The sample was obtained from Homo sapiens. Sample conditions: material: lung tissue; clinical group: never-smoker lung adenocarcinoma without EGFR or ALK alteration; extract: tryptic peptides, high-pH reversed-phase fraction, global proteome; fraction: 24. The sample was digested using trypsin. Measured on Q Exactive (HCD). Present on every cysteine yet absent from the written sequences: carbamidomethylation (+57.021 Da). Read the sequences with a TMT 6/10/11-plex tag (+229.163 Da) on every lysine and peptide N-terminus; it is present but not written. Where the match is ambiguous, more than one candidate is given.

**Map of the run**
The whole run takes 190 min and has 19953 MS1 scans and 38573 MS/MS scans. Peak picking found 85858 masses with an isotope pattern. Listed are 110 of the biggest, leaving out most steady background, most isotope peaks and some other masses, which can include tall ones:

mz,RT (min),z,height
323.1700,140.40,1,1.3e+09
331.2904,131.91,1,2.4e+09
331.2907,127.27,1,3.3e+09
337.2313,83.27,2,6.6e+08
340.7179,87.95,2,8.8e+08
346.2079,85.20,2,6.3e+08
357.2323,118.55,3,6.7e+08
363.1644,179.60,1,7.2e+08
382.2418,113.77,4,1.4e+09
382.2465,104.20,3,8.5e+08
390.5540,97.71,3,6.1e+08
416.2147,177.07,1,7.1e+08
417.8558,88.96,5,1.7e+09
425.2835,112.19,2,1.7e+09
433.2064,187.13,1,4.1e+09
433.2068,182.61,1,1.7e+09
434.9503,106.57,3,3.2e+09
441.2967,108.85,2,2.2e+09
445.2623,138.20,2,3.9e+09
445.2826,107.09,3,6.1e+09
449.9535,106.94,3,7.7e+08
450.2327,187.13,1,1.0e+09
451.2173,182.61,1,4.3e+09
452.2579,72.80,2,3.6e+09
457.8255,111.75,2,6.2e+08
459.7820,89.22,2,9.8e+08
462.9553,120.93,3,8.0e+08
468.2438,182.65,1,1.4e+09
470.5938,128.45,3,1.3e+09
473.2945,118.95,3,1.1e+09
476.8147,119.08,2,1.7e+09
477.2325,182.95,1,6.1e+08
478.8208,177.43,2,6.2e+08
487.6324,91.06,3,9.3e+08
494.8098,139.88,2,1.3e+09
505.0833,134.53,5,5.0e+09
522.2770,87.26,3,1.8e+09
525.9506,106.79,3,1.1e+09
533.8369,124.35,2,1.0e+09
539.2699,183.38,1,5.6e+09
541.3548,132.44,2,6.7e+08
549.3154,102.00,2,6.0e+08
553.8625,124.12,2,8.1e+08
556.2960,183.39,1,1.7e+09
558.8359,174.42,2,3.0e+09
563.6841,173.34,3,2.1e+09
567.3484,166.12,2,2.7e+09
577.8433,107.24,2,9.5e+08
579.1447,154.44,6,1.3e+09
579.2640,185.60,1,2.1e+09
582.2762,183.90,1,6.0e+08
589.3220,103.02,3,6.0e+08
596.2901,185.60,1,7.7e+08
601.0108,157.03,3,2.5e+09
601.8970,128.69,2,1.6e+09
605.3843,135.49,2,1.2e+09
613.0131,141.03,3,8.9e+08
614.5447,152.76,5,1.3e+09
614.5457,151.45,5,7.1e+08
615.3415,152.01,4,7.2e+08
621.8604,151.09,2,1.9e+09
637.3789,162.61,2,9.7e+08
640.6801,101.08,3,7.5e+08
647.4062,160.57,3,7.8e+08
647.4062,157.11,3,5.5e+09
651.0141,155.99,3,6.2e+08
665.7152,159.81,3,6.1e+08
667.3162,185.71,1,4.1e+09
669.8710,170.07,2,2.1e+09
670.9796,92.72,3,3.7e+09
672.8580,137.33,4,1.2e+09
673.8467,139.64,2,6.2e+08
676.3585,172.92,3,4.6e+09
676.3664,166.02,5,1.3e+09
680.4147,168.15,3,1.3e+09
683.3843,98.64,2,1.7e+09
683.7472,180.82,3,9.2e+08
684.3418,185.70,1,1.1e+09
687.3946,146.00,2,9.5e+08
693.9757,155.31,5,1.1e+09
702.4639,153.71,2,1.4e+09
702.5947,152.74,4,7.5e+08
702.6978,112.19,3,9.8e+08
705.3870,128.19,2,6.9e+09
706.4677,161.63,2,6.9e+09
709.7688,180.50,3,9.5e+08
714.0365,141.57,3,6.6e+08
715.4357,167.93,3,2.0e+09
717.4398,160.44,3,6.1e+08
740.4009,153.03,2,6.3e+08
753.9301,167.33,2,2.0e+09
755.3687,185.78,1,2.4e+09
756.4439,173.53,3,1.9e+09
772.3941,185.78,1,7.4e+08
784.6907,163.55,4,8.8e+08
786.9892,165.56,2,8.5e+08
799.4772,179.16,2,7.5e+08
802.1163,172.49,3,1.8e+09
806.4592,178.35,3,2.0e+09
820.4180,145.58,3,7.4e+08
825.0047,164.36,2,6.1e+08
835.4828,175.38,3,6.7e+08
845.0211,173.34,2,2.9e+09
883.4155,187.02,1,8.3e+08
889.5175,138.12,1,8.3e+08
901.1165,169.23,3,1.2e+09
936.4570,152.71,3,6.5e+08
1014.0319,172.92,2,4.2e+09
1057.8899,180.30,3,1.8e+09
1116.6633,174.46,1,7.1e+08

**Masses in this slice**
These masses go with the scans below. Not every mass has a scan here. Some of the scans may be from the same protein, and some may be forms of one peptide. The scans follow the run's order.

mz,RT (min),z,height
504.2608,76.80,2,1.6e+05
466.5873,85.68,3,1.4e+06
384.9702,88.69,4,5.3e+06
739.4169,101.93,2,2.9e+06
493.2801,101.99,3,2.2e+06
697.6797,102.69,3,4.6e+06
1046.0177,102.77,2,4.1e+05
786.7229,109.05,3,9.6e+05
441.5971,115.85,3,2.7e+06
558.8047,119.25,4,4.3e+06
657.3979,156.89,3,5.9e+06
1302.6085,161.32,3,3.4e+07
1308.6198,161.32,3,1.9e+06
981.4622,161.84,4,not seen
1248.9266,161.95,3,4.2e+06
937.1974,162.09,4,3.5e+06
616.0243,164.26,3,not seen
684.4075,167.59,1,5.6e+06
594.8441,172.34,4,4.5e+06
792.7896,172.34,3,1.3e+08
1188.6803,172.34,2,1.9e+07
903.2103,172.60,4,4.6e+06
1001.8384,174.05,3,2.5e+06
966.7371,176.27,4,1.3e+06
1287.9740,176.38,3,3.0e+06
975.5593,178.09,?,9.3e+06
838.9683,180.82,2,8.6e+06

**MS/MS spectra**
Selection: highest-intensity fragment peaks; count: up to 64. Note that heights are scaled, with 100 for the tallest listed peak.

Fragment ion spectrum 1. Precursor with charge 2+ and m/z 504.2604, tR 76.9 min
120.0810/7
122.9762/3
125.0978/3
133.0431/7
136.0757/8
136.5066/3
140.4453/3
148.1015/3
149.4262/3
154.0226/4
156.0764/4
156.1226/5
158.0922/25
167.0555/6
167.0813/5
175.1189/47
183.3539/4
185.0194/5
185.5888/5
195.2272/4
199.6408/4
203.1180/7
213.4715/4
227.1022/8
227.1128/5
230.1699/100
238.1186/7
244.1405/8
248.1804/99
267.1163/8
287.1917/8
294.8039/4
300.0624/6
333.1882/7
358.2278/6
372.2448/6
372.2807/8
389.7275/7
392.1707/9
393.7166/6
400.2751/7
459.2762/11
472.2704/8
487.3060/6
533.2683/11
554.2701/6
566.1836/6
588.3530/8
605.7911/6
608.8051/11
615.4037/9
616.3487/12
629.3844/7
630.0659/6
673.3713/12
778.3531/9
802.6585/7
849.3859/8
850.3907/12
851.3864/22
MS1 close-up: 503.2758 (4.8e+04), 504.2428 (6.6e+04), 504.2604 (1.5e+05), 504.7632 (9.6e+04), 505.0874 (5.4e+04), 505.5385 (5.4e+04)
Fragment annotation: 175.1189 -> y1 | 392.1707 -> y3 | 287.1917 -> b1 | 400.2751 -> b2 | 487.3060 -> b3 | 616.3487 -> b4 | 673.3713 -> b5 | 158.0922 -> y1-NH3 | 372.2807 -> a2 | 588.3530 -> a4 | 133.0431 -> imm C(cam) | 230.1699 -> intact tag
Match: GISEGCR, highly likely
Source protein: F-box/LRR-repeat protein 2 (FBXL2, Q9UKC9)

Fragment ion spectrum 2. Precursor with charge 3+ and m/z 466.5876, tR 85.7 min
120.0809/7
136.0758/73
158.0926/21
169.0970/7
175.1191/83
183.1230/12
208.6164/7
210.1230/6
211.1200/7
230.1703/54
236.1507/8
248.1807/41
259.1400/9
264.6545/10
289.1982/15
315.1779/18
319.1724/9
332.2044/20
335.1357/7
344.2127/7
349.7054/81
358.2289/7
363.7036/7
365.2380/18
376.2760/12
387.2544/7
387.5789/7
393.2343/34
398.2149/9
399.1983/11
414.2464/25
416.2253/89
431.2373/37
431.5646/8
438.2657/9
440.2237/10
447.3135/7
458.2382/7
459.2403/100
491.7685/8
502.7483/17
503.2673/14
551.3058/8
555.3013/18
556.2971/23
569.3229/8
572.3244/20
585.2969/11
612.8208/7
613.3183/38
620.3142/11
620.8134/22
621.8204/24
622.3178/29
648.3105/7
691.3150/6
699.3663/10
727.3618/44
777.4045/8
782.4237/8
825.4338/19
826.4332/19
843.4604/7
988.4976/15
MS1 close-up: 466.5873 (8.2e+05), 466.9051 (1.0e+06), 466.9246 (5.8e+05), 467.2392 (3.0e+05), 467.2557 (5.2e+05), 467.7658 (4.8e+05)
Fragment annotation: 175.1191 -> y1 | 319.1724 -> y3 | 416.2253 -> y4 | 208.6164 -> y4(2+) | 572.3244 -> y5 | 503.2673 -> y9(2+) | 393.2343 -> b1 | 556.2971 -> b2 | 613.3183 -> b3 | 727.3618 -> b4 | 826.4332 -> b5 | 491.7685 -> b6(2+) | 158.0926 -> y1-NH3 | 398.2149 -> y4-H2O | 399.1983 -> y4-NH3 | 555.3013 -> y5-NH3 | 825.4338 -> y8-NH3 | 988.4976 -> y9-NH3 | 365.2380 -> a1 | 699.3663 -> a4 | 335.1357 -> internal YGN | 136.0758 -> imm Y | 230.1703 -> intact tag
Match: YYGNVRPSGR, almost certain
Source protein: Inositol 1,4,5-trisphosphate-gated calcium channel ITPR1 (ITPR1, Q14643)

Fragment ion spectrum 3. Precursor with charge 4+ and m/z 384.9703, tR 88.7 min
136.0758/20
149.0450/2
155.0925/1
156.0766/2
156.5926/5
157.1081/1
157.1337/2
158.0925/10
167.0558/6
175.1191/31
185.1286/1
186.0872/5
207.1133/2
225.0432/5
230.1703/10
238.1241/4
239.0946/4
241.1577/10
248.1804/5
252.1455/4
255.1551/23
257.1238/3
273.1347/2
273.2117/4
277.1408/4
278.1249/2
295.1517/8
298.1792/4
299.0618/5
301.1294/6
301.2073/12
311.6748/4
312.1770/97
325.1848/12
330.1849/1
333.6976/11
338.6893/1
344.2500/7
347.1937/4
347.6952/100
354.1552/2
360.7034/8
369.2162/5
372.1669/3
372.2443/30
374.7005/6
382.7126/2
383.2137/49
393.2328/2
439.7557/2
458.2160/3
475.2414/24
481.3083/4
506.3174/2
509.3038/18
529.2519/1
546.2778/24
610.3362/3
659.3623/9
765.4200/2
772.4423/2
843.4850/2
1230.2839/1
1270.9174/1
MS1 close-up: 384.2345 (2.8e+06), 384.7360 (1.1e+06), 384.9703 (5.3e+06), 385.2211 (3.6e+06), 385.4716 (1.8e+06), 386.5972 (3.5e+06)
Fragment annotation: 175.1191 -> y1 | 312.1770 -> y2 | 156.5926 -> y2(2+) | 475.2414 -> y3 | 238.1241 -> y3(2+) | 546.2778 -> y4 | 659.3623 -> y5 | 330.1849 -> y5(2+) | 772.4423 -> y6 | 843.4850 -> y7 | 301.2073 -> b1 | 372.2443 -> b2 | 509.3038 -> b3 | 255.1551 -> b3(2+) | 347.6952 -> b5(2+) | 765.4200 -> b6 | 383.2137 -> b6(2+) | 439.7557 -> b7(2+) | 157.1081 -> y1-H2O | 158.0925 -> y1-NH3 | 295.1517 -> y2-NH3 | 458.2160 -> y3-NH3 | 529.2519 -> y4-NH3 | 338.6893 -> b5-H2O(2+) | 374.7005 -> b6-NH3(2+) | 273.2117 -> a1 | 344.2500 -> a2 | 481.3083 -> a3 | 157.1337 -> internal AL-CO | 185.1286 -> internal AL | 186.0872 -> internal NA | 257.1238 -> internal NAA | 273.1347 -> internal YH-CO | 301.1294 -> internal YH | 372.1669 -> internal AYH | 136.0758 -> imm Y | 230.1703 -> intact tag
Match: AAHNAALLAYHR, almost certain
Source protein: Prenylcysteine oxidase 1 (PCYOX1, Q9UHG3)

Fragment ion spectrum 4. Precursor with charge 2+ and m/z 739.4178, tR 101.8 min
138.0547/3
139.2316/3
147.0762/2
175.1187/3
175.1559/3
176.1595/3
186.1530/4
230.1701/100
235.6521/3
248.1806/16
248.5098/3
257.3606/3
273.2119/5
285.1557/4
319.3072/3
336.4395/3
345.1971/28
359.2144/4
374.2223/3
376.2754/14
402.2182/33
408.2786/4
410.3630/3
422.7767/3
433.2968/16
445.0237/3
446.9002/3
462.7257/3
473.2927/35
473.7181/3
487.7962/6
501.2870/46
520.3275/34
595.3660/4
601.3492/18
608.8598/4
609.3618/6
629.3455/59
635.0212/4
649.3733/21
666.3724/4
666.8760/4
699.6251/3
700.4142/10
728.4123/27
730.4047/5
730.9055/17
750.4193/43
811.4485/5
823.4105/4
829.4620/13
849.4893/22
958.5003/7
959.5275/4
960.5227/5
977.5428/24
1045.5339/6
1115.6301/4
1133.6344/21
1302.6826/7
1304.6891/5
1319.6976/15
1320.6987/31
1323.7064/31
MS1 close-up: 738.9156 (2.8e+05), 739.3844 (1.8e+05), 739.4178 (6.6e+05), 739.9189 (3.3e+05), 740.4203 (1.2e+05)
Fragment annotation: 376.2754 -> y1 | 433.2968 -> y2 | 520.3275 -> y3 | 649.3733 -> y4 | 750.4193 -> y5 | 849.4893 -> y6 | 977.5428 -> y7 | 1133.6344 -> y9 | 345.1971 -> b1 | 402.2182 -> b2 | 501.2870 -> b3 | 629.3455 -> b4 | 728.4123 -> b5 | 829.4620 -> b6 | 958.5003 -> b7 | 1045.5339 -> b8 | 959.5275 -> y7-H2O | 960.5227 -> y7-NH3 | 1115.6301 -> y9-H2O | 811.4485 -> b6-H2O | 374.2223 -> a2 | 473.2927 -> a3 | 601.3492 -> a4 | 700.4142 -> a5 | 730.4047 -> precursor-H2O(2+) | 730.9055 -> precursor-NH3(2+) | 285.1557 -> internal GVQ | 230.1701 -> intact tag
Match: DGVQVTESGK, almost certain
Source protein: Peroxidasin homolog (PXDN, Q92626)

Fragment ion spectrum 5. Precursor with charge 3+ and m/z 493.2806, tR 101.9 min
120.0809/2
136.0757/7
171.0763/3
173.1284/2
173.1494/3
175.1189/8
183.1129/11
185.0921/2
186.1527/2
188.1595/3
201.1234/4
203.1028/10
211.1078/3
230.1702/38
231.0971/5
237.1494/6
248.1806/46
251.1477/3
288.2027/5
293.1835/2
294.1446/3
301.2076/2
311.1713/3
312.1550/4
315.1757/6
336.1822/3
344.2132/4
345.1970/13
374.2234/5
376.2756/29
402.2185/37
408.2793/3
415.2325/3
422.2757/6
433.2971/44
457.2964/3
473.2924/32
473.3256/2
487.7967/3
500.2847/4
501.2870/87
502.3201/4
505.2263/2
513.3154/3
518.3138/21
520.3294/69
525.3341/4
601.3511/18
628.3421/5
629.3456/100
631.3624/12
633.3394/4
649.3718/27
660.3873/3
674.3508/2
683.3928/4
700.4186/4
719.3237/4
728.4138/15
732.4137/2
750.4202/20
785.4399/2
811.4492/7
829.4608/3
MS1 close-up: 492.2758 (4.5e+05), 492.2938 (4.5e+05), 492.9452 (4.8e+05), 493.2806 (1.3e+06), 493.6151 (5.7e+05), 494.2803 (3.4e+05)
Same neutral mass as scan 4, in a different charge state and at about the same time. The peaks in common include that scan's b4, b5, b6, y1, y2, y3, y4 and y5.
Fragment annotation: 376.2756 -> y1 | 433.2971 -> y2 | 520.3294 -> y3 | 649.3718 -> y4 | 750.4202 -> y5 | 345.1970 -> b1 | 402.2185 -> b2 | 501.2870 -> b3 | 629.3456 -> b4 | 728.4138 -> b5 | 829.4608 -> b6 | 502.3201 -> y3-H2O | 631.3624 -> y4-H2O | 732.4137 -> y5-H2O | 811.4492 -> b6-H2O | 374.2234 -> a2 | 473.2924 -> a3 | 601.3511 -> a4 | 700.4186 -> a5 | 173.1284 -> internal VT-CO | 183.1129 -> internal VT-H2O | 201.1234 -> internal VT | 203.1028 -> internal TE-CO | 231.0971 -> internal TE | 230.1702 -> intact tag
Match: DGVQVTESGK, almost certain
Source protein: Peroxidasin homolog (PXDN, Q92626)

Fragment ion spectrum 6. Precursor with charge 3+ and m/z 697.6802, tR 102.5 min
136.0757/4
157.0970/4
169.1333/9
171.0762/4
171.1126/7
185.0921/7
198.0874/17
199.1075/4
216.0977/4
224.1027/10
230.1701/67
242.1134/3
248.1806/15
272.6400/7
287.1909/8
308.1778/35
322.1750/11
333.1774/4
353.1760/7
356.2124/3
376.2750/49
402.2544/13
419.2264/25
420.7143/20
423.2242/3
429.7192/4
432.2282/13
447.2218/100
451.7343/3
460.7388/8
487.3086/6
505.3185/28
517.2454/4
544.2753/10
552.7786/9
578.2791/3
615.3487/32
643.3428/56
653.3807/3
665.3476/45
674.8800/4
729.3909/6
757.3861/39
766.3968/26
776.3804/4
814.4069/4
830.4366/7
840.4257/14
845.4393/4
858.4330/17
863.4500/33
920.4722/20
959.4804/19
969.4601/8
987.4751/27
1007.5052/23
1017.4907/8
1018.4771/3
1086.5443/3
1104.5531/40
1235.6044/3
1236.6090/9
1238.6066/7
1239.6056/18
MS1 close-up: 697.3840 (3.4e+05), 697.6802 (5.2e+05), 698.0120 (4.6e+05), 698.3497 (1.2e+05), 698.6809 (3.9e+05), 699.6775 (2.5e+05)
Fragment annotation: 376.2750 -> y1 | 505.3185 -> y2 | 665.3476 -> y3 | 333.1774 -> y3(2+) | 766.3968 -> y4 | 863.4500 -> y5 | 432.2282 -> y5(2+) | 920.4722 -> y6 | 460.7388 -> y6(2+) | 1007.5052 -> y7 | 1104.5531 -> y8 | 552.7786 -> y8(2+) | 287.1909 -> b1 | 447.2218 -> b2 | 544.2753 -> b3 | 643.3428 -> b4 | 757.3861 -> b5 | 858.4330 -> b6 | 987.4751 -> b7 | 487.3086 -> y2-H2O | 845.4393 -> y5-H2O | 423.2242 -> y5-H2O(2+) | 451.7343 -> y6-H2O(2+) | 1086.5443 -> y8-H2O | 840.4257 -> b6-H2O | 969.4601 -> b7-H2O | 419.2264 -> a2 | 615.3487 -> a4 | 729.3909 -> a5 | 830.4366 -> a6 | 959.4804 -> a7 | 157.0970 -> internal PS-CO | 171.1126 -> internal PT-CO | 185.0921 -> internal PS | 198.0874 -> internal NT-H2O | 199.1075 -> internal PT | 216.0977 -> internal NT | 224.1027 -> internal PSG-H2O | 242.1134 -> internal PSG | 230.1701 -> intact tag
Match: GCPVNTEPSGPTCEK, almost certain
Source protein: Holocytochrome c-type synthase (HCCS, P53701)

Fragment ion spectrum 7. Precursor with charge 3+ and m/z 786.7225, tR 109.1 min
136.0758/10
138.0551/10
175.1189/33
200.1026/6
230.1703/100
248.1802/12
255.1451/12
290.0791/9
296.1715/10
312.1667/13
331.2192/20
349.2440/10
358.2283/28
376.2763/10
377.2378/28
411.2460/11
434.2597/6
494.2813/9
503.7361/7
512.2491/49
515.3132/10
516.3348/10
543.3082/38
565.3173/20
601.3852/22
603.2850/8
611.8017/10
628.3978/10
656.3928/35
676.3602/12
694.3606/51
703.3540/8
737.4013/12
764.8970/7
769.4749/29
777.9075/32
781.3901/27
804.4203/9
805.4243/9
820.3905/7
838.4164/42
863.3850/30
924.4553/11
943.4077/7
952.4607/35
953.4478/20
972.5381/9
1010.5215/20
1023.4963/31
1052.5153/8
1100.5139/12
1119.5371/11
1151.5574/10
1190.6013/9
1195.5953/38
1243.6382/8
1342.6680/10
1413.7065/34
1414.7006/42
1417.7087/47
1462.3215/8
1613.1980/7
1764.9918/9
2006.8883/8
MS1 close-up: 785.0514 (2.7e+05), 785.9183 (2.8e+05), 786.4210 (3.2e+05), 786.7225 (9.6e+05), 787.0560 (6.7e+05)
Fragment annotation: 175.1189 -> y1 | 296.1715 -> y4(2+) | 703.3540 -> y12(2+) | 331.2192 -> b1 | 494.2813 -> b2 | 565.3173 -> b3 | 694.3606 -> b4 | 781.3901 -> b5 | 838.4164 -> b6 | 952.4607 -> b7 | 1023.4963 -> b8 | 1151.5574 -> b9 | 411.2460 -> y3-NH3 | 863.3850 -> y6-NH3 | 136.0758 -> imm Y | 230.1703 -> intact tag
Match: TYAESGNAQAAAICEYPRR isolated at M+1, almost certain
Source protein: Peroxidasin homolog (PXDN, Q92626)

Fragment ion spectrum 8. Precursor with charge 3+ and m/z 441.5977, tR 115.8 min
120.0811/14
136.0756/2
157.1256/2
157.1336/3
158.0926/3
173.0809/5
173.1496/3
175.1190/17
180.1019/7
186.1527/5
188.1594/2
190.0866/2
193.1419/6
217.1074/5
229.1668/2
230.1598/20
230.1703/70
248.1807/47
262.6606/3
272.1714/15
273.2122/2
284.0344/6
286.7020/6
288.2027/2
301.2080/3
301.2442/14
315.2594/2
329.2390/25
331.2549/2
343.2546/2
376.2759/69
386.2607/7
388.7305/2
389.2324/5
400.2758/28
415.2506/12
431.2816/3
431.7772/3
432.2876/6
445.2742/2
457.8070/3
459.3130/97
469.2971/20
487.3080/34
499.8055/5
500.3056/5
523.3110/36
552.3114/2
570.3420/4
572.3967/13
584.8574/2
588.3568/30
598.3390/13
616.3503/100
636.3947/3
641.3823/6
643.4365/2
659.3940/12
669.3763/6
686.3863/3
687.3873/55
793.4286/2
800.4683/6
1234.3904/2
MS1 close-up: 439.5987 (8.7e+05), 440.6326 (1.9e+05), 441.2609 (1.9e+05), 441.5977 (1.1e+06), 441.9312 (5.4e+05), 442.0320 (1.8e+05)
Fragment annotation: 376.2759 -> y1 | 523.3110 -> y2 | 636.3947 -> y3 | 329.2390 -> b1 | 400.2758 -> b2 | 487.3080 -> b3 | 616.3503 -> b4 | 687.3873 -> b5 | 800.4683 -> b6 | 572.3967 -> y3-CH4SO | 643.4365 -> y4-CH4SO | 469.2971 -> b3-H2O | 598.3390 -> b4-H2O | 669.3763 -> b5-H2O | 301.2442 -> a1 | 459.3130 -> a3 | 588.3568 -> a4 | 659.3940 -> a5 | 230.1703 -> intact tag
Match: VASEALM(+15.99)K, almost certain
Source protein: Periostin (POSTN, Q15063)

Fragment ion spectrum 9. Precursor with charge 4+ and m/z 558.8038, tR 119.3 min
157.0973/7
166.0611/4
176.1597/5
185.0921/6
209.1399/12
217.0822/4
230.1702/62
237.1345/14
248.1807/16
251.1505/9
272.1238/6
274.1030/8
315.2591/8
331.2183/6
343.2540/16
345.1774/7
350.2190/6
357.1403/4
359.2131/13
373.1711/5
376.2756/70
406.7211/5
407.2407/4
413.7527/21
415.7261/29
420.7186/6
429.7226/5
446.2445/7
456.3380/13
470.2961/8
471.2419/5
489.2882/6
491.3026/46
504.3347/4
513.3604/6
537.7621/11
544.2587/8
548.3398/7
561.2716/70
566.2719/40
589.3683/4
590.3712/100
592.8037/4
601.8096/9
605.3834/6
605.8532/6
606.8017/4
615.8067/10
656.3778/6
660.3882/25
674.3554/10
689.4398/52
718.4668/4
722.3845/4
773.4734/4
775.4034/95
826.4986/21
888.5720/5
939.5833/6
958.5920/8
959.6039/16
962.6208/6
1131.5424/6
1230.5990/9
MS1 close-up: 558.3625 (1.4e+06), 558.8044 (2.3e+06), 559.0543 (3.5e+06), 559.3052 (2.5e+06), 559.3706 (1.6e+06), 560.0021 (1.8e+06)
Fragment annotation: 376.2756 -> y1 | 491.3026 -> y2 | 590.3712 -> y3 | 689.4398 -> y4 | 826.4986 -> y5 | 413.7527 -> y5(2+) | 939.5833 -> y6 | 470.2961 -> y6(2+) | 548.3398 -> y8(2+) | 359.2131 -> b1 | 446.2445 -> b2 | 561.2716 -> b3 | 674.3554 -> b4 | 331.2183 -> a1 | 157.0973 -> internal GV | 209.1399 -> internal HV-CO | 237.1345 -> internal HV | 251.1505 -> internal IH | 350.2190 -> internal VIH | 407.2407 -> internal GVIH | 230.1702 -> intact tag
Match: ESDIM(+15.99)TTNGVIHVVDK, almost certain
Source protein: Periostin (POSTN, Q15063)

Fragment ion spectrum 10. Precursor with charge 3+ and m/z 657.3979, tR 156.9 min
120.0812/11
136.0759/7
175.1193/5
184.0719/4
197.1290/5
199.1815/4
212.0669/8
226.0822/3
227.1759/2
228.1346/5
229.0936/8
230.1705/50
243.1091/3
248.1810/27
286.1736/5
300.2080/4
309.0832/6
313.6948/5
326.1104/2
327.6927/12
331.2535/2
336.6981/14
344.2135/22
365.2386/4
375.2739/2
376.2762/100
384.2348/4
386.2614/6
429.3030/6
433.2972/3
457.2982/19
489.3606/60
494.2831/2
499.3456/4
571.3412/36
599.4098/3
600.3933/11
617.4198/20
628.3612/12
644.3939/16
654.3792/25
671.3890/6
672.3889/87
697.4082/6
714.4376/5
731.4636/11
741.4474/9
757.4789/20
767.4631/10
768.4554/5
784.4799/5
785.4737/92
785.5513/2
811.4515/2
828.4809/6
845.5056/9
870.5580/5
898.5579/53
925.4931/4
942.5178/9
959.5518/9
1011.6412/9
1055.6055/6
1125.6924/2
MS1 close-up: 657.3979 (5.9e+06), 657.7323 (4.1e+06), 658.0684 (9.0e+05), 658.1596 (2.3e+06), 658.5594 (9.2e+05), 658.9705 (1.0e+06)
Fragment annotation: 376.2762 -> y1 | 489.3606 -> y2 | 617.4198 -> y3 | 731.4636 -> y4 | 845.5056 -> y5 | 959.5518 -> y6 | 344.2135 -> b1 | 457.2982 -> b2 | 571.3412 -> b3 | 672.3889 -> b4 | 785.4737 -> b5 | 898.5579 -> b6 | 1011.6412 -> b7 | 1125.6924 -> b8 | 599.4098 -> y3-H2O | 600.3933 -> y3-NH3 | 714.4376 -> y4-NH3 | 828.4809 -> y5-NH3 | 942.5178 -> y6-NH3 | 1055.6055 -> y7-NH3 | 654.3792 -> b4-H2O | 767.4631 -> b5-H2O | 429.3030 -> a2 | 644.3939 -> a4 | 757.4789 -> a5 | 870.5580 -> a6 | 199.1815 -> internal LL-CO | 227.1759 -> internal LL | 228.1346 -> internal LN | 229.0936 -> internal NN | 243.1091 -> internal NQ | 230.1705 -> intact tag
Match: NLNTLLLNNNQIK, almost certain
Source protein: Peroxidasin homolog (PXDN, Q92626)

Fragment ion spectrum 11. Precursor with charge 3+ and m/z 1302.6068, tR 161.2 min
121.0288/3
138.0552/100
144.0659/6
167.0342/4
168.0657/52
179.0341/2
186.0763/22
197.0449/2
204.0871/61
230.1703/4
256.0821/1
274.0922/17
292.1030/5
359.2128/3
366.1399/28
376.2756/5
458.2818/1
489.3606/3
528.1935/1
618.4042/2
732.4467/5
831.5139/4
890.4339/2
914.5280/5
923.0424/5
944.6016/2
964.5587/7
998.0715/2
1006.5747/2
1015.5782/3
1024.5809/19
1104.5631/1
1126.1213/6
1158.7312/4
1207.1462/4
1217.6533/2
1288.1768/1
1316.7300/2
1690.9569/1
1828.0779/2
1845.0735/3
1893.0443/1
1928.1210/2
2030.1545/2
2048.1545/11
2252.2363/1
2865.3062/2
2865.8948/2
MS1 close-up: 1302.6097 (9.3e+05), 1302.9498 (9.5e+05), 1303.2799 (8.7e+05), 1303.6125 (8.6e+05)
Fragment annotation: 376.2756 -> y1 | 489.3606 -> y2 | 618.4042 -> y3 | 732.4467 -> y4 | 831.5139 -> y5 | 944.6016 -> y6 | 1158.7312 -> y8 | 359.2128 -> b1 | 458.2818 -> b2 | 138.0552 -> oxonium HexNAc fragment | 144.0659 -> oxonium HexNAc fragment | 168.0657 -> oxonium HexNAc-2H2O | 186.0763 -> oxonium HexNAc-H2O | 204.0871 -> oxonium HexNAc | 366.1399 -> oxonium HexHexNAc | 528.1935 -> oxonium Hex2HexNAc | 923.0424 -> Y0(2+) | 1024.5809 -> Y1(2+) | 1126.1213 -> Y2(2+) | 1207.1462 -> Y3(2+) | 1288.1768 -> Y4(2+) | 1845.0735 -> Y0 | 2048.1545 -> Y1 | 230.1703 -> intact tag
Match: EVNDTLLVNELK, glycosylated (about 2061 Da of glycan, composition uncertain), highly likely
Source protein: Periostin (POSTN, Q15063)

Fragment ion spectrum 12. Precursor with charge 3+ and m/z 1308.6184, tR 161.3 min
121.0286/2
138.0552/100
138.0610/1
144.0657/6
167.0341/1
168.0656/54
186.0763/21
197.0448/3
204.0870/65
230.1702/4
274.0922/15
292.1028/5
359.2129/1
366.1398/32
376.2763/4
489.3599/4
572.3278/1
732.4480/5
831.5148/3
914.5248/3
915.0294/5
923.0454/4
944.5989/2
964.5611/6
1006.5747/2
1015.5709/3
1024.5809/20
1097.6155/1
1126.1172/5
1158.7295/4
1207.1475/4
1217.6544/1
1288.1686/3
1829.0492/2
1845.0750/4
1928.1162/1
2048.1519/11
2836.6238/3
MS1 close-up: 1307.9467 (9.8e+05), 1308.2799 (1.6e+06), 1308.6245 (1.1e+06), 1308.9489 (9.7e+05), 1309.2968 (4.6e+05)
Fragment annotation: 376.2763 -> y1 | 489.3599 -> y2 | 732.4480 -> y4 | 831.5148 -> y5 | 944.5989 -> y6 | 1158.7295 -> y8 | 359.2129 -> b1 | 572.3278 -> b3 | 138.0552 -> oxonium HexNAc fragment | 144.0657 -> oxonium HexNAc fragment | 168.0656 -> oxonium HexNAc-2H2O | 186.0763 -> oxonium HexNAc-H2O | 204.0870 -> oxonium HexNAc | 366.1398 -> oxonium HexHexNAc | 923.0454 -> Y0(2+) | 1024.5809 -> Y1(2+) | 1097.6155 -> Y1+Fuc(2+) | 1126.1172 -> Y2(2+) | 1207.1475 -> Y3(2+) | 1288.1686 -> Y4(2+) | 1845.0750 -> Y0 | 2048.1519 -> Y1 | 230.1702 -> intact tag
Match: EVNDTLLVNELK with an N-glycan of about 2077 Da, composition not settled, taking the precursor as the M+2 isotope peak, highly likely
Source protein: Periostin (POSTN, Q15063)

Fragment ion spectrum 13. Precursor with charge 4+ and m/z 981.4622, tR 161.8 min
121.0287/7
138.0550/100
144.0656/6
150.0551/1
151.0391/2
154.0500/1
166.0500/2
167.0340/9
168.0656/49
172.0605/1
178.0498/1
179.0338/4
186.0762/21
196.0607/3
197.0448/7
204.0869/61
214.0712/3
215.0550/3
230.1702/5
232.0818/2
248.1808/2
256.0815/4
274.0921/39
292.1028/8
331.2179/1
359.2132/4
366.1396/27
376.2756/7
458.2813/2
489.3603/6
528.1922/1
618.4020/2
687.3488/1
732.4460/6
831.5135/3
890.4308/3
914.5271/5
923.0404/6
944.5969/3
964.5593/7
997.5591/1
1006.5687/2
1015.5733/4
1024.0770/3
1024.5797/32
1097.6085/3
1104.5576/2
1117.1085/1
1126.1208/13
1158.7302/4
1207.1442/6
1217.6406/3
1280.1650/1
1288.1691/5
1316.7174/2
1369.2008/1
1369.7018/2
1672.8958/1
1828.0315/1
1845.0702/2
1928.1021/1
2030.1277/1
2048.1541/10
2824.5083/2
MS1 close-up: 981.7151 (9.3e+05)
Fragment annotation: 376.2756 -> y1 | 489.3603 -> y2 | 618.4020 -> y3 | 732.4460 -> y4 | 831.5135 -> y5 | 944.5969 -> y6 | 1158.7302 -> y8 | 359.2132 -> b1 | 458.2813 -> b2 | 687.3488 -> b4 | 331.2179 -> a1 | 138.0550 -> oxonium HexNAc fragment | 144.0656 -> oxonium HexNAc fragment | 168.0656 -> oxonium HexNAc-2H2O | 186.0762 -> oxonium HexNAc-H2O | 204.0869 -> oxonium HexNAc | 366.1396 -> oxonium HexHexNAc | 528.1922 -> oxonium Hex2HexNAc | 923.0404 -> Y0(2+) | 1024.5797 -> Y1(2+) | 1097.6085 -> Y1+Fuc(2+) | 1126.1208 -> Y2(2+) | 1207.1442 -> Y3(2+) | 1288.1691 -> Y4(2+) | 1369.2008 -> Y5(2+) | 1845.0702 -> Y0 | 2048.1541 -> Y1 | 230.1702 -> intact tag | 1369.7018 -> Y5(2+)+i
Match: EVNDTLLVNELK, glycosylated (about 2077 Da of glycan, composition uncertain), taking the precursor as the M+1 isotope peak, highly likely
Source protein: Periostin (POSTN, Q15063)

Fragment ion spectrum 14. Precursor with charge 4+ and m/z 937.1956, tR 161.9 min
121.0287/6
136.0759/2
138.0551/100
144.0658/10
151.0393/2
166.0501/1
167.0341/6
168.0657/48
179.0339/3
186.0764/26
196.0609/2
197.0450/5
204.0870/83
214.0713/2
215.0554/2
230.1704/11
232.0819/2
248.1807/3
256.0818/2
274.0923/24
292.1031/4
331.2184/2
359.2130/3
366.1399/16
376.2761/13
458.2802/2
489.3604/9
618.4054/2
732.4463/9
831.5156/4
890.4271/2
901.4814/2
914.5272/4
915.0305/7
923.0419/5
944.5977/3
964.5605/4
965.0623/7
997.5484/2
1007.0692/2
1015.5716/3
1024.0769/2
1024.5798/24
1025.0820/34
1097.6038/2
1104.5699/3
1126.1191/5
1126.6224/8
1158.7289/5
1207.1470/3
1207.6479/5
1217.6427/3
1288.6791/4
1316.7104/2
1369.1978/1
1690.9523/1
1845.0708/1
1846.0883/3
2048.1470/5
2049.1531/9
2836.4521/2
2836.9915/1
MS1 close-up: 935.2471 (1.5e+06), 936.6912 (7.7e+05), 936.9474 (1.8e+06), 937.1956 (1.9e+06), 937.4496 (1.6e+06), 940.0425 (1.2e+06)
Fragment annotation: 376.2761 -> y1 | 489.3604 -> y2 | 618.4054 -> y3 | 732.4463 -> y4 | 831.5156 -> y5 | 944.5977 -> y6 | 1158.7289 -> y8 | 359.2130 -> b1 | 458.2802 -> b2 | 901.4814 -> b6 | 997.5484 -> b7-NH3 | 331.2184 -> a1 | 138.0551 -> oxonium HexNAc fragment | 144.0658 -> oxonium HexNAc fragment | 168.0657 -> oxonium HexNAc-2H2O | 186.0764 -> oxonium HexNAc-H2O | 204.0870 -> oxonium HexNAc | 366.1399 -> oxonium HexHexNAc | 923.0419 -> Y0(2+) | 1024.5798 -> Y1(2+) | 1097.6038 -> Y1+Fuc(2+) | 1126.1191 -> Y2(2+) | 1207.1470 -> Y3(2+) | 1369.1978 -> Y5(2+) | 1845.0708 -> Y0 | 2048.1470 -> Y1 | 230.1704 -> intact tag | 1025.0820 -> Y1(2+)+i | 1126.6224 -> Y2(2+)+i | 1207.6479 -> Y3(2+)+i | 2049.1531 -> Y1+i
Match: EVNDTLLVNELK with an N-glycan of about 1899 Da, composition not settled, taking the precursor as the M+2 isotope peak, highly likely
Source protein: Periostin (POSTN, Q15063)

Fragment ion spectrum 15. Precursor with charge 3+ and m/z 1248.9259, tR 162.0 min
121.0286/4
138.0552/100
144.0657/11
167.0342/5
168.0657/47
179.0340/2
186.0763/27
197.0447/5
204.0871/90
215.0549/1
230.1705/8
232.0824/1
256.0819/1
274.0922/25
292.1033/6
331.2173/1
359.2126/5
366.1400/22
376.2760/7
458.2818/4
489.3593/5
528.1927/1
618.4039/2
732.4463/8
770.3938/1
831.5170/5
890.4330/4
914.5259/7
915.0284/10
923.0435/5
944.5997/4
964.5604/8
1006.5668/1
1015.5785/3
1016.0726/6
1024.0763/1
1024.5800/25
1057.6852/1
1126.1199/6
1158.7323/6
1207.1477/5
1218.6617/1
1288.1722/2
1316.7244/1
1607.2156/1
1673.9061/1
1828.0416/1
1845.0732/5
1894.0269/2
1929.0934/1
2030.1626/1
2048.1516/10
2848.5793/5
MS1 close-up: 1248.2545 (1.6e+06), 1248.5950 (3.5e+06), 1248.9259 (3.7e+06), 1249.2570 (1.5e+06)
Fragment annotation: 376.2760 -> y1 | 489.3593 -> y2 | 618.4039 -> y3 | 732.4463 -> y4 | 831.5170 -> y5 | 944.5997 -> y6 | 1057.6852 -> y7 | 1158.7323 -> y8 | 359.2126 -> b1 | 458.2818 -> b2 | 770.3938 -> b5-H2O | 331.2173 -> a1 | 138.0552 -> oxonium HexNAc fragment | 144.0657 -> oxonium HexNAc fragment | 168.0657 -> oxonium HexNAc-2H2O | 186.0763 -> oxonium HexNAc-H2O | 204.0871 -> oxonium HexNAc | 366.1400 -> oxonium HexHexNAc | 528.1927 -> oxonium Hex2HexNAc | 923.0435 -> Y0(2+) | 1024.5800 -> Y1(2+) | 1126.1199 -> Y2(2+) | 1207.1477 -> Y3(2+) | 1288.1722 -> Y4(2+) | 1845.0732 -> Y0 | 2048.1516 -> Y1 | 230.1705 -> intact tag
Match: EVNDTLLVNELK with an N-glycan of about 1899 Da, composition not settled, taking the precursor as the M+1 isotope peak, highly likely
Source protein: Periostin (POSTN, Q15063)

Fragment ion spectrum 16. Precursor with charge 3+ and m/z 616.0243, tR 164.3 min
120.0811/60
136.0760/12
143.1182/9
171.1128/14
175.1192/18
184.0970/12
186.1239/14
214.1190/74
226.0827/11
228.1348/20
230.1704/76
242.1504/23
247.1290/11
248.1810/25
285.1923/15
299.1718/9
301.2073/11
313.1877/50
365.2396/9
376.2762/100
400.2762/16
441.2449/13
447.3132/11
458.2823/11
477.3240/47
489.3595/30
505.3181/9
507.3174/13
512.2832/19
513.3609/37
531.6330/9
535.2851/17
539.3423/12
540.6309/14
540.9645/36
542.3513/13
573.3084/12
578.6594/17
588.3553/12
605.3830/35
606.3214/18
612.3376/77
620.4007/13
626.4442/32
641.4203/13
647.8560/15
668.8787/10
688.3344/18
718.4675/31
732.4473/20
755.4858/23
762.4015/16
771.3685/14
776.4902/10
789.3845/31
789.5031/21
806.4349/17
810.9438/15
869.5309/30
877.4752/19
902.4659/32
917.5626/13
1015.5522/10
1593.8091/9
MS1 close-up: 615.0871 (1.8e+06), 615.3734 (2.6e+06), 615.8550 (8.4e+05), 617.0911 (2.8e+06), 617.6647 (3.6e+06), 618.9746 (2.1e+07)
Fragment annotation: 376.2762 -> y1 | 489.3595 -> y2 | 732.4473 -> y4 | 458.2823 -> b2 | 573.3084 -> b3 | 688.3344 -> b4 | 789.3845 -> b5 | 902.4659 -> b6 | 1015.5522 -> b7 | 771.3685 -> b5-H2O | 230.1704 -> intact tag
Match: EVN(+0.98)DTLLVNELK, almost certain
Source protein: Periostin (POSTN, Q15063)

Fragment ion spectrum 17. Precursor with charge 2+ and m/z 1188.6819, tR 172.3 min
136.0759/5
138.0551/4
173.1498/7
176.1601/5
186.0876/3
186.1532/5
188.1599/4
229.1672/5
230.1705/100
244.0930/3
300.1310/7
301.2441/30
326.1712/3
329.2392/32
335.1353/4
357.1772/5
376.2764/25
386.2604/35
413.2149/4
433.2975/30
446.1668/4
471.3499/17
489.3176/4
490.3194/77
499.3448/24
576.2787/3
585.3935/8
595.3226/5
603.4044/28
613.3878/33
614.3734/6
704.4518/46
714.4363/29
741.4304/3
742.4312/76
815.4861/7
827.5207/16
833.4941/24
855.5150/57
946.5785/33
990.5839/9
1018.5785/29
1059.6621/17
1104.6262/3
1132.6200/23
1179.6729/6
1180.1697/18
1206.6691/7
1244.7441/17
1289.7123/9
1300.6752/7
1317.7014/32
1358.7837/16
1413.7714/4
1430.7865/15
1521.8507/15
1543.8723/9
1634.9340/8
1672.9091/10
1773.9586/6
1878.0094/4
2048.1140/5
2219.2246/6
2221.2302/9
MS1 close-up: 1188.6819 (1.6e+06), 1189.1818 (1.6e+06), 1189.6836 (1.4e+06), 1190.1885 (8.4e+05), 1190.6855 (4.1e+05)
Fragment annotation: 376.2764 -> y1 | 433.2975 -> y2 | 490.3194 -> y3 | 603.4044 -> y4 | 704.4518 -> y5 | 833.4941 -> y6 | 946.5785 -> y7 | 1059.6621 -> y8 | 1244.7441 -> y10 | 1358.7837 -> y11 | 1521.8507 -> y12 | 1634.9340 -> y13 | 1878.0094 -> y15 | 2048.1140 -> y17 | 329.2392 -> b1 | 386.2604 -> b2 | 499.3448 -> b3 | 613.3878 -> b4 | 742.4312 -> b5 | 855.5150 -> b6 | 1018.5785 -> b7 | 1132.6200 -> b8 | 1317.7014 -> b10 | 1430.7865 -> b11 | 1543.8723 -> b12 | 1672.9091 -> b13 | 1773.9586 -> b14 | 585.3935 -> y4-H2O | 815.4861 -> y6-H2O | 1300.6752 -> b10-NH3 | 1413.7714 -> b11-NH3 | 301.2441 -> a1 | 471.3499 -> a3 | 714.4363 -> a5 | 827.5207 -> a6 | 990.5839 -> a7 | 1104.6262 -> a8 | 1289.7123 -> a10 | 1179.6729 -> precursor-H2O(2+) | 1180.1697 -> precursor-NH3(2+) | 186.0876 -> internal GQ | 244.0930 -> internal NE | 300.1310 -> internal NGQ | 335.1353 -> internal YNG | 357.1772 -> internal LNE | 413.2149 -> internal NGQI | 136.0759 -> imm Y | 230.1705 -> intact tag
Match: VGLNELYNGQILETIGGK, almost certain
Source protein: Periostin (POSTN, Q15063)

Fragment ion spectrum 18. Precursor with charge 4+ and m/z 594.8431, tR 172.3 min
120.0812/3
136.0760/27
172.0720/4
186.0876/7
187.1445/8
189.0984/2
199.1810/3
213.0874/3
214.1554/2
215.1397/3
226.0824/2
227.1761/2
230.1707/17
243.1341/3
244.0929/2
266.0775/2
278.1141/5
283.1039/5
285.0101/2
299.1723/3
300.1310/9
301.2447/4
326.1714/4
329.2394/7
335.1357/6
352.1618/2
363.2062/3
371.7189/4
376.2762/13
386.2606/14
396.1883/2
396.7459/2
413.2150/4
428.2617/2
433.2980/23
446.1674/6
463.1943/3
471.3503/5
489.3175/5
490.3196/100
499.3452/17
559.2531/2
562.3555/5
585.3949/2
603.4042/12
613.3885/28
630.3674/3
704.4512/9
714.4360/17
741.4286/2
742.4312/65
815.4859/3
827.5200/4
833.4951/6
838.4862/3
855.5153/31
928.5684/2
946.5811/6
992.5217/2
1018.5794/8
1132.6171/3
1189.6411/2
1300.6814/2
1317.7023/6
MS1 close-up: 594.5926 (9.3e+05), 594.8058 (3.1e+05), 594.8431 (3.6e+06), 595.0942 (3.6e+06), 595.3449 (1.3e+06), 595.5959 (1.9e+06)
The same neutral mass as scan 17, at another charge and at about the same time. The peaks in common include scan 17's b10, y1, y2, y3, y4, y5, y6 and y7.
Fragment annotation: 376.2762 -> y1 | 433.2980 -> y2 | 490.3196 -> y3 | 603.4042 -> y4 | 704.4512 -> y5 | 833.4951 -> y6 | 946.5811 -> y7 | 329.2394 -> b1 | 386.2606 -> b2 | 499.3452 -> b3 | 613.3885 -> b4 | 742.4312 -> b5 | 855.5153 -> b6 | 1018.5794 -> b7 | 1132.6171 -> b8 | 1189.6411 -> b9 | 1317.7023 -> b10 | 585.3949 -> y4-H2O | 815.4859 -> y6-H2O | 928.5684 -> y7-H2O | 838.4862 -> b6-NH3 | 1300.6814 -> b10-NH3 | 301.2447 -> a1 | 471.3503 -> a3 | 714.4360 -> a5 | 827.5200 -> a6 | 172.0720 -> internal NG | 186.0876 -> internal GQ | 187.1445 -> internal TI-CO | 199.1810 -> internal IL-CO | 215.1397 -> internal TI | 226.0824 -> internal NE-H2O | 227.1761 -> internal IL | 243.1341 -> internal EL | 244.0929 -> internal NE | 278.1141 -> internal YN | 299.1723 -> internal GQI | 300.1310 -> internal NGQ | 335.1357 -> internal YNG | 413.2150 -> internal NGQI | 463.1943 -> internal YNGQ | 136.0760 -> imm Y | 230.1707 -> intact tag
Match: VGLNELYNGQILETIGGK, almost certain
Source protein: Periostin (POSTN, Q15063)

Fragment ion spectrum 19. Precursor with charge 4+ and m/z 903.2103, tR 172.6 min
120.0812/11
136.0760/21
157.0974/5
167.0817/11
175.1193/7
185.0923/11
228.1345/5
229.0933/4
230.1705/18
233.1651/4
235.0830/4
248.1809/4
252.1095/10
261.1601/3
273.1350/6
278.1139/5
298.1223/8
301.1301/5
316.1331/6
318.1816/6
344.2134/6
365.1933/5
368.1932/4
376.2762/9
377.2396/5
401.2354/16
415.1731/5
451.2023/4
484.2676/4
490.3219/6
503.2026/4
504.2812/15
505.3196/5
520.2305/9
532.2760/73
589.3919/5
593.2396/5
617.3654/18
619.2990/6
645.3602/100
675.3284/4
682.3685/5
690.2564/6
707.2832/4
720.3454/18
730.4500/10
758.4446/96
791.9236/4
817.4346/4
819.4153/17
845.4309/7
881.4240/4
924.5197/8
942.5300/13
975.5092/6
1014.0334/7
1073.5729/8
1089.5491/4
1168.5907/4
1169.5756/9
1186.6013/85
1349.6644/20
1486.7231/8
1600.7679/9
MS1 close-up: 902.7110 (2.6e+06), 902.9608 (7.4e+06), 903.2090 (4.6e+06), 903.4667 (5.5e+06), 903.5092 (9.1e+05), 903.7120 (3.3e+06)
Fragment annotation: 175.1193 -> y1 | 520.2305 -> y4 | 619.2990 -> y5 | 720.3454 -> y6 | 819.4153 -> y7 | 975.5092 -> y9 | 1089.5491 -> y10 | 1186.6013 -> y11 | 1349.6644 -> y12 | 1486.7231 -> y13 | 1600.7679 -> y14 | 344.2134 -> b1 | 401.2354 -> b2 | 532.2760 -> b3 | 645.3602 -> b4 | 758.4446 -> b5 | 942.5300 -> b7 | 1073.5729 -> b8 | 503.2026 -> y4-NH3 | 1168.5907 -> y11-H2O | 1169.5756 -> y11-NH3 | 924.5197 -> b7-H2O | 504.2812 -> a3 | 617.3654 -> a4 | 730.4500 -> a5 | 157.0974 -> internal GV | 167.0817 -> internal PS-H2O | 185.0923 -> internal PS | 228.1345 -> internal NL | 229.0933 -> internal NN | 233.1651 -> internal LF-CO | 252.1095 -> internal NH | 261.1601 -> internal LF | 273.1350 -> internal HY-CO | 278.1139 -> internal YN | 298.1223 -> internal PSM-H2O | 301.1301 -> internal HY | 316.1331 -> internal PSM | 318.1816 -> internal GLF | 365.1933 -> internal INH | 368.1932 -> internal PNGV | 415.1731 -> internal NHY | 593.2396 -> internal PSMYN | 707.2832 -> internal PSMYNN | 120.0812 -> imm F | 136.0760 -> imm Y | 230.1705 -> intact tag
Match: NGMIIPSMYNNLGLFINHYPNGVVTVNCAR isolated at M+2, highly likely or NGMIIPSMYN(+0.98)NLGLFINHYPNGVVTVNCAR isolated at M+1, less likely or NGMIIPSMYNN(+0.98)LGLFINHYPNGVVTVNCAR isolated at M+1, less likely
Source protein: Periostin (POSTN, Q15063)

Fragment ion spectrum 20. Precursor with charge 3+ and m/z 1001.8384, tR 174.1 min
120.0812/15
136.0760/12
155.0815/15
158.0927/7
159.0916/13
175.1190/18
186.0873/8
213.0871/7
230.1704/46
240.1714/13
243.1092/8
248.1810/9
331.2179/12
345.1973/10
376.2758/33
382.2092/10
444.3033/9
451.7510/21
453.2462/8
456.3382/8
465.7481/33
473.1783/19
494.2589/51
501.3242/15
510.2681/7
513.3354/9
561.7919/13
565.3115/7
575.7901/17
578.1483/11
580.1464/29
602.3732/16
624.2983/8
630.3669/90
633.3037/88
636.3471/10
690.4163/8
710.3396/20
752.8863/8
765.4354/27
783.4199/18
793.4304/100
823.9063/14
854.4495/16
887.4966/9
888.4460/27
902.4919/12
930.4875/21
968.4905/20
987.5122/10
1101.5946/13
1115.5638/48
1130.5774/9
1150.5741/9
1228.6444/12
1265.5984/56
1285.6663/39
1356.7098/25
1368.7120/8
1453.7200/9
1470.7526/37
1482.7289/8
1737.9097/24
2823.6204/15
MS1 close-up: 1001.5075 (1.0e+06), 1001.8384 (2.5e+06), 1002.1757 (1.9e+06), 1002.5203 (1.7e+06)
Fragment annotation: 175.1190 -> y1 | 565.3115 -> y5 | 636.3471 -> y6 | 783.4199 -> y7 | 854.4495 -> y8 | 968.4905 -> y9 | 1115.5638 -> y10 | 1228.6444 -> y11 | 1285.6663 -> y12 | 1356.7098 -> y13 | 1470.7526 -> y14 | 1737.9097 -> y17 | 331.2179 -> b1 | 444.3033 -> b2 | 501.3242 -> b3 | 630.3669 -> b4 | 793.4304 -> b5 | 930.4875 -> b6 | 465.7481 -> b6(2+) | 987.5122 -> b7 | 494.2589 -> b7(2+) | 1150.5741 -> b8 | 575.7901 -> b8(2+) | 1265.5984 -> b9 | 633.3037 -> b9(2+) | 710.3396 -> b11(2+) | 823.9063 -> b13(2+) | 158.0927 -> y1-NH3 | 1453.7200 -> y14-NH3 | 624.2983 -> b9-H2O(2+) | 602.3732 -> a4 | 765.4354 -> a5 | 902.4919 -> a6 | 155.0815 -> internal PG | 186.0873 -> internal NA | 213.0871 -> internal DP | 243.1092 -> internal NAG | 382.2092 -> internal PGIN | 453.2462 -> internal PGINA | 473.1783 -> internal HGYD | 510.2681 -> internal PGINAG | 120.0812 -> imm F | 136.0760 -> imm Y | 230.1704 -> intact tag
Match: TLGEYHGYDPGINAGIFNAFATAAFR isolated at M+1, almost certain
Source protein: Peroxidasin homolog (PXDN, Q92626)

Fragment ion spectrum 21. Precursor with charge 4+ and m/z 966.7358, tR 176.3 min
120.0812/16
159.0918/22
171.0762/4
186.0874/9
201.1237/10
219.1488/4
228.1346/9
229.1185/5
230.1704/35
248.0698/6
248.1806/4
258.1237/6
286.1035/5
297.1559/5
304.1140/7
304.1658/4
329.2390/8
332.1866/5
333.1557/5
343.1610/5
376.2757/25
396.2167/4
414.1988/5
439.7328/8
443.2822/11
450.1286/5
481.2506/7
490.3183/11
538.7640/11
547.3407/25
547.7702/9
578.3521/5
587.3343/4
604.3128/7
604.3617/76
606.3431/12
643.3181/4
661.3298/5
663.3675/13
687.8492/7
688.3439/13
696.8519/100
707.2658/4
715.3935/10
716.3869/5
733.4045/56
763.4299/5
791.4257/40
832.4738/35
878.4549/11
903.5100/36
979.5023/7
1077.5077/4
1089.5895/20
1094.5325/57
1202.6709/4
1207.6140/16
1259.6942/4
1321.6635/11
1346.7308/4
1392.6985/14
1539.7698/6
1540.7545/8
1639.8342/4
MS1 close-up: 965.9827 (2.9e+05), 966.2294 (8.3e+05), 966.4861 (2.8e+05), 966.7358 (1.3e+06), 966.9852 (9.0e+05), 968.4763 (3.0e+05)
Fragment annotation: 376.2757 -> y1 | 490.3183 -> y2 | 547.3407 -> y3 | 604.3617 -> y4 | 733.4045 -> y5 | 832.4738 -> y6 | 903.5100 -> y7 | 1089.5895 -> y8 | 1202.6709 -> y9 | 1259.6942 -> y10 | 1346.7308 -> y11 | 329.2390 -> b1 | 443.2822 -> b2 | 606.3431 -> b3 | 663.3675 -> b4 | 791.4257 -> b5 | 878.4549 -> b6 | 979.5023 -> b7 | 1094.5325 -> b8 | 1207.6140 -> b9 | 1321.6635 -> b10 | 1392.6985 -> b11 | 1539.7698 -> b12 | 587.3343 -> y4-NH3 | 715.3935 -> y5-H2O | 1077.5077 -> b8-NH3 | 578.3521 -> a3 | 763.4299 -> a5 | 186.0874 -> internal GQ | 201.1237 -> internal SL | 228.1346 -> internal IN | 229.1185 -> internal DI | 248.0698 -> internal SC | 258.1237 -> internal WA | 286.1035 -> internal STD-H2O | 304.1140 -> internal STD | 304.1658 -> internal FVG | 333.1557 -> internal NAF | 343.1610 -> internal DIN | 414.1988 -> internal DINA | 450.1286 -> internal SCSD | 120.0812 -> imm F | 159.0918 -> imm W | 230.1704 -> intact tag
Match: VNYGQSTDINAFVGAVSLSCSDSGLWAVEGGNK isolated at M+3, almost certain
Source protein: Prenylcysteine oxidase 1 (PCYOX1, Q9UHG3)

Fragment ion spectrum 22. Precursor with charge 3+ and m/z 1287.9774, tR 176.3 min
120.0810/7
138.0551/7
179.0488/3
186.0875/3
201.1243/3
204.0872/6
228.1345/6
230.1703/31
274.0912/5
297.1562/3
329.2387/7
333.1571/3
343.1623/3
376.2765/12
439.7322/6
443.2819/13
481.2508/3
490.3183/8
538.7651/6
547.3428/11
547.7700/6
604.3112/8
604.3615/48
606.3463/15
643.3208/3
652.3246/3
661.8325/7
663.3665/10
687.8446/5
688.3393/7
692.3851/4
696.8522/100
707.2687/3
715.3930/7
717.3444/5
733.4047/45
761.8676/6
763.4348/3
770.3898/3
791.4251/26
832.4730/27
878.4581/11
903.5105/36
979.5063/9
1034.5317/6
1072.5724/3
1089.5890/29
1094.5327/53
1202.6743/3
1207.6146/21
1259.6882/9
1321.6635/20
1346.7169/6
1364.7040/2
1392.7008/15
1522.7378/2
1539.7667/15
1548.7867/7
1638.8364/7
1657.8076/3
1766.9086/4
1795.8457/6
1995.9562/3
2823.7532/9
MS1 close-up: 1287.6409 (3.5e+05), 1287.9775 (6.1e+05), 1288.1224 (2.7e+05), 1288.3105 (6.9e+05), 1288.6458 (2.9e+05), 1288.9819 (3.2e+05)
Fragment annotation: 376.2765 -> y1 | 490.3183 -> y2 | 547.3428 -> y3 | 604.3615 -> y4 | 733.4047 -> y5 | 832.4730 -> y6 | 903.5105 -> y7 | 1089.5890 -> y8 | 1202.6743 -> y9 | 1259.6882 -> y10 | 1346.7169 -> y11 | 1548.7867 -> y13 | 1795.8457 -> y15 | 1995.9562 -> y17 | 329.2387 -> b1 | 443.2819 -> b2 | 606.3463 -> b3 | 663.3665 -> b4 | 791.4251 -> b5 | 878.4581 -> b6 | 979.5063 -> b7 | 1094.5327 -> b8 | 1207.6146 -> b9 | 1321.6635 -> b10 | 1392.7008 -> b11 | 1539.7667 -> b12 | 1638.8364 -> b13 | 715.3930 -> y5-H2O | 1072.5724 -> y8-NH3 | 1522.7378 -> b12-NH3 | 763.4348 -> a5 | 1364.7040 -> a11 | 186.0875 -> internal GQ | 201.1243 -> internal SL | 228.1345 -> internal IN | 333.1571 -> internal NAF | 343.1623 -> internal DIN | 120.0810 -> imm F | 230.1703 -> intact tag
Match: VNYGQSTDINAFVGAVSLSCSDSGLWAVEGGNK isolated at M+1, almost certain
Source protein: Prenylcysteine oxidase 1 (PCYOX1, Q9UHG3)

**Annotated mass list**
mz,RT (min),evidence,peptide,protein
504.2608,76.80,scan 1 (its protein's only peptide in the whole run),GISEGCR,FBXL2 (rests on one peptide)
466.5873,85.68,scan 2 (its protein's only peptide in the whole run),YYGNVRPSGR,ITPR1 (rests on one peptide)
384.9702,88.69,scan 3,AAHNAALLAYHR,PCYOX1
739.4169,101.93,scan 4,DGVQVTESGK,PXDN
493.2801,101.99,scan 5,DGVQVTESGK,PXDN
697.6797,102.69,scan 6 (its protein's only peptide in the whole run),GCPVNTEPSGPTCEK,HCCS (rests on one peptide)
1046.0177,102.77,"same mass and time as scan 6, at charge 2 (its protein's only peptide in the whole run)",GCPVNTEPSGPTCEK,HCCS (rests on one peptide)
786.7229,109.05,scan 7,TYAESGNAQAAAICEYPRR isolated at M+1,PXDN
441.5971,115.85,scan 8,VASEALM(+15.99)K,POSTN
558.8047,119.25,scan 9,ESDIM(+15.99)TTNGVIHVVDK,POSTN
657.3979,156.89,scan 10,NLNTLLLNNNQIK,PXDN
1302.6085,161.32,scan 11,"EVNDTLLVNELK with an N-glycan of about 2061 Da, composition not settled",POSTN
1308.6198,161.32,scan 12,"EVNDTLLVNELK with an N-glycan of about 2077 Da, composition not settled, taking the precursor as the M+2 isotope peak",POSTN
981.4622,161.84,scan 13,"EVNDTLLVNELK with an N-glycan of about 2077 Da, composition not settled, taking the precursor as the M+1 isotope peak",POSTN
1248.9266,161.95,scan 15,"EVNDTLLVNELK with an N-glycan of about 1899 Da, composition not settled, taking the precursor as the M+1 isotope peak",POSTN
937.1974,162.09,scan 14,"EVNDTLLVNELK plus an N-glycan near 1899 Da; its composition is open, taking the precursor as the M+2 isotope peak",POSTN
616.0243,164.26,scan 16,EVN(+0.98)DTLLVNELK,POSTN
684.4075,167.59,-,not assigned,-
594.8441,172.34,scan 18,VGLNELYNGQILETIGGK,POSTN
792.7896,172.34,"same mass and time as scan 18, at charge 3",VGLNELYNGQILETIGGK,POSTN
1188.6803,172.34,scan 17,VGLNELYNGQILETIGGK,POSTN
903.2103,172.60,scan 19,NGMIIPSMYNNLGLFINHYPNGVVTVNCAR isolated at M+2,POSTN
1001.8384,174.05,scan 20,TLGEYHGYDPGINAGIFNAFATAAFR isolated at M+1,PXDN
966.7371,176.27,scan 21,VNYGQSTDINAFVGAVSLSCSDSGLWAVEGGNK isolated at M+3,PCYOX1
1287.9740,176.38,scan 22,VNYGQSTDINAFVGAVSLSCSDSGLWAVEGGNK isolated at M+1,PCYOX1
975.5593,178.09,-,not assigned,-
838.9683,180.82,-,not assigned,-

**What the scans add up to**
- Scans 3, 21 and 22: 2 peptides of Prenylcysteine oxidase 1 (PCYOX1, Q9UHG3). These scans cover residues 223-255 and 473-484 of its 505 residues.
- Scans 4, 5, 7, 10 and 20: 4 peptides of Peroxidasin homolog (PXDN, Q92626). These scans cover residues 87-99, 209-227, 561-570 and 1046-1071 of its 1479 residues.
- Scans 8, 9, 11, 12, 13, 14, 15, 16, 17, 18 and 19: 5 peptides of Periostin (POSTN, Q15063). These scans cover residues 181-210, 295-302, 438-455, 597-608 and 611-626 of its 836 residues.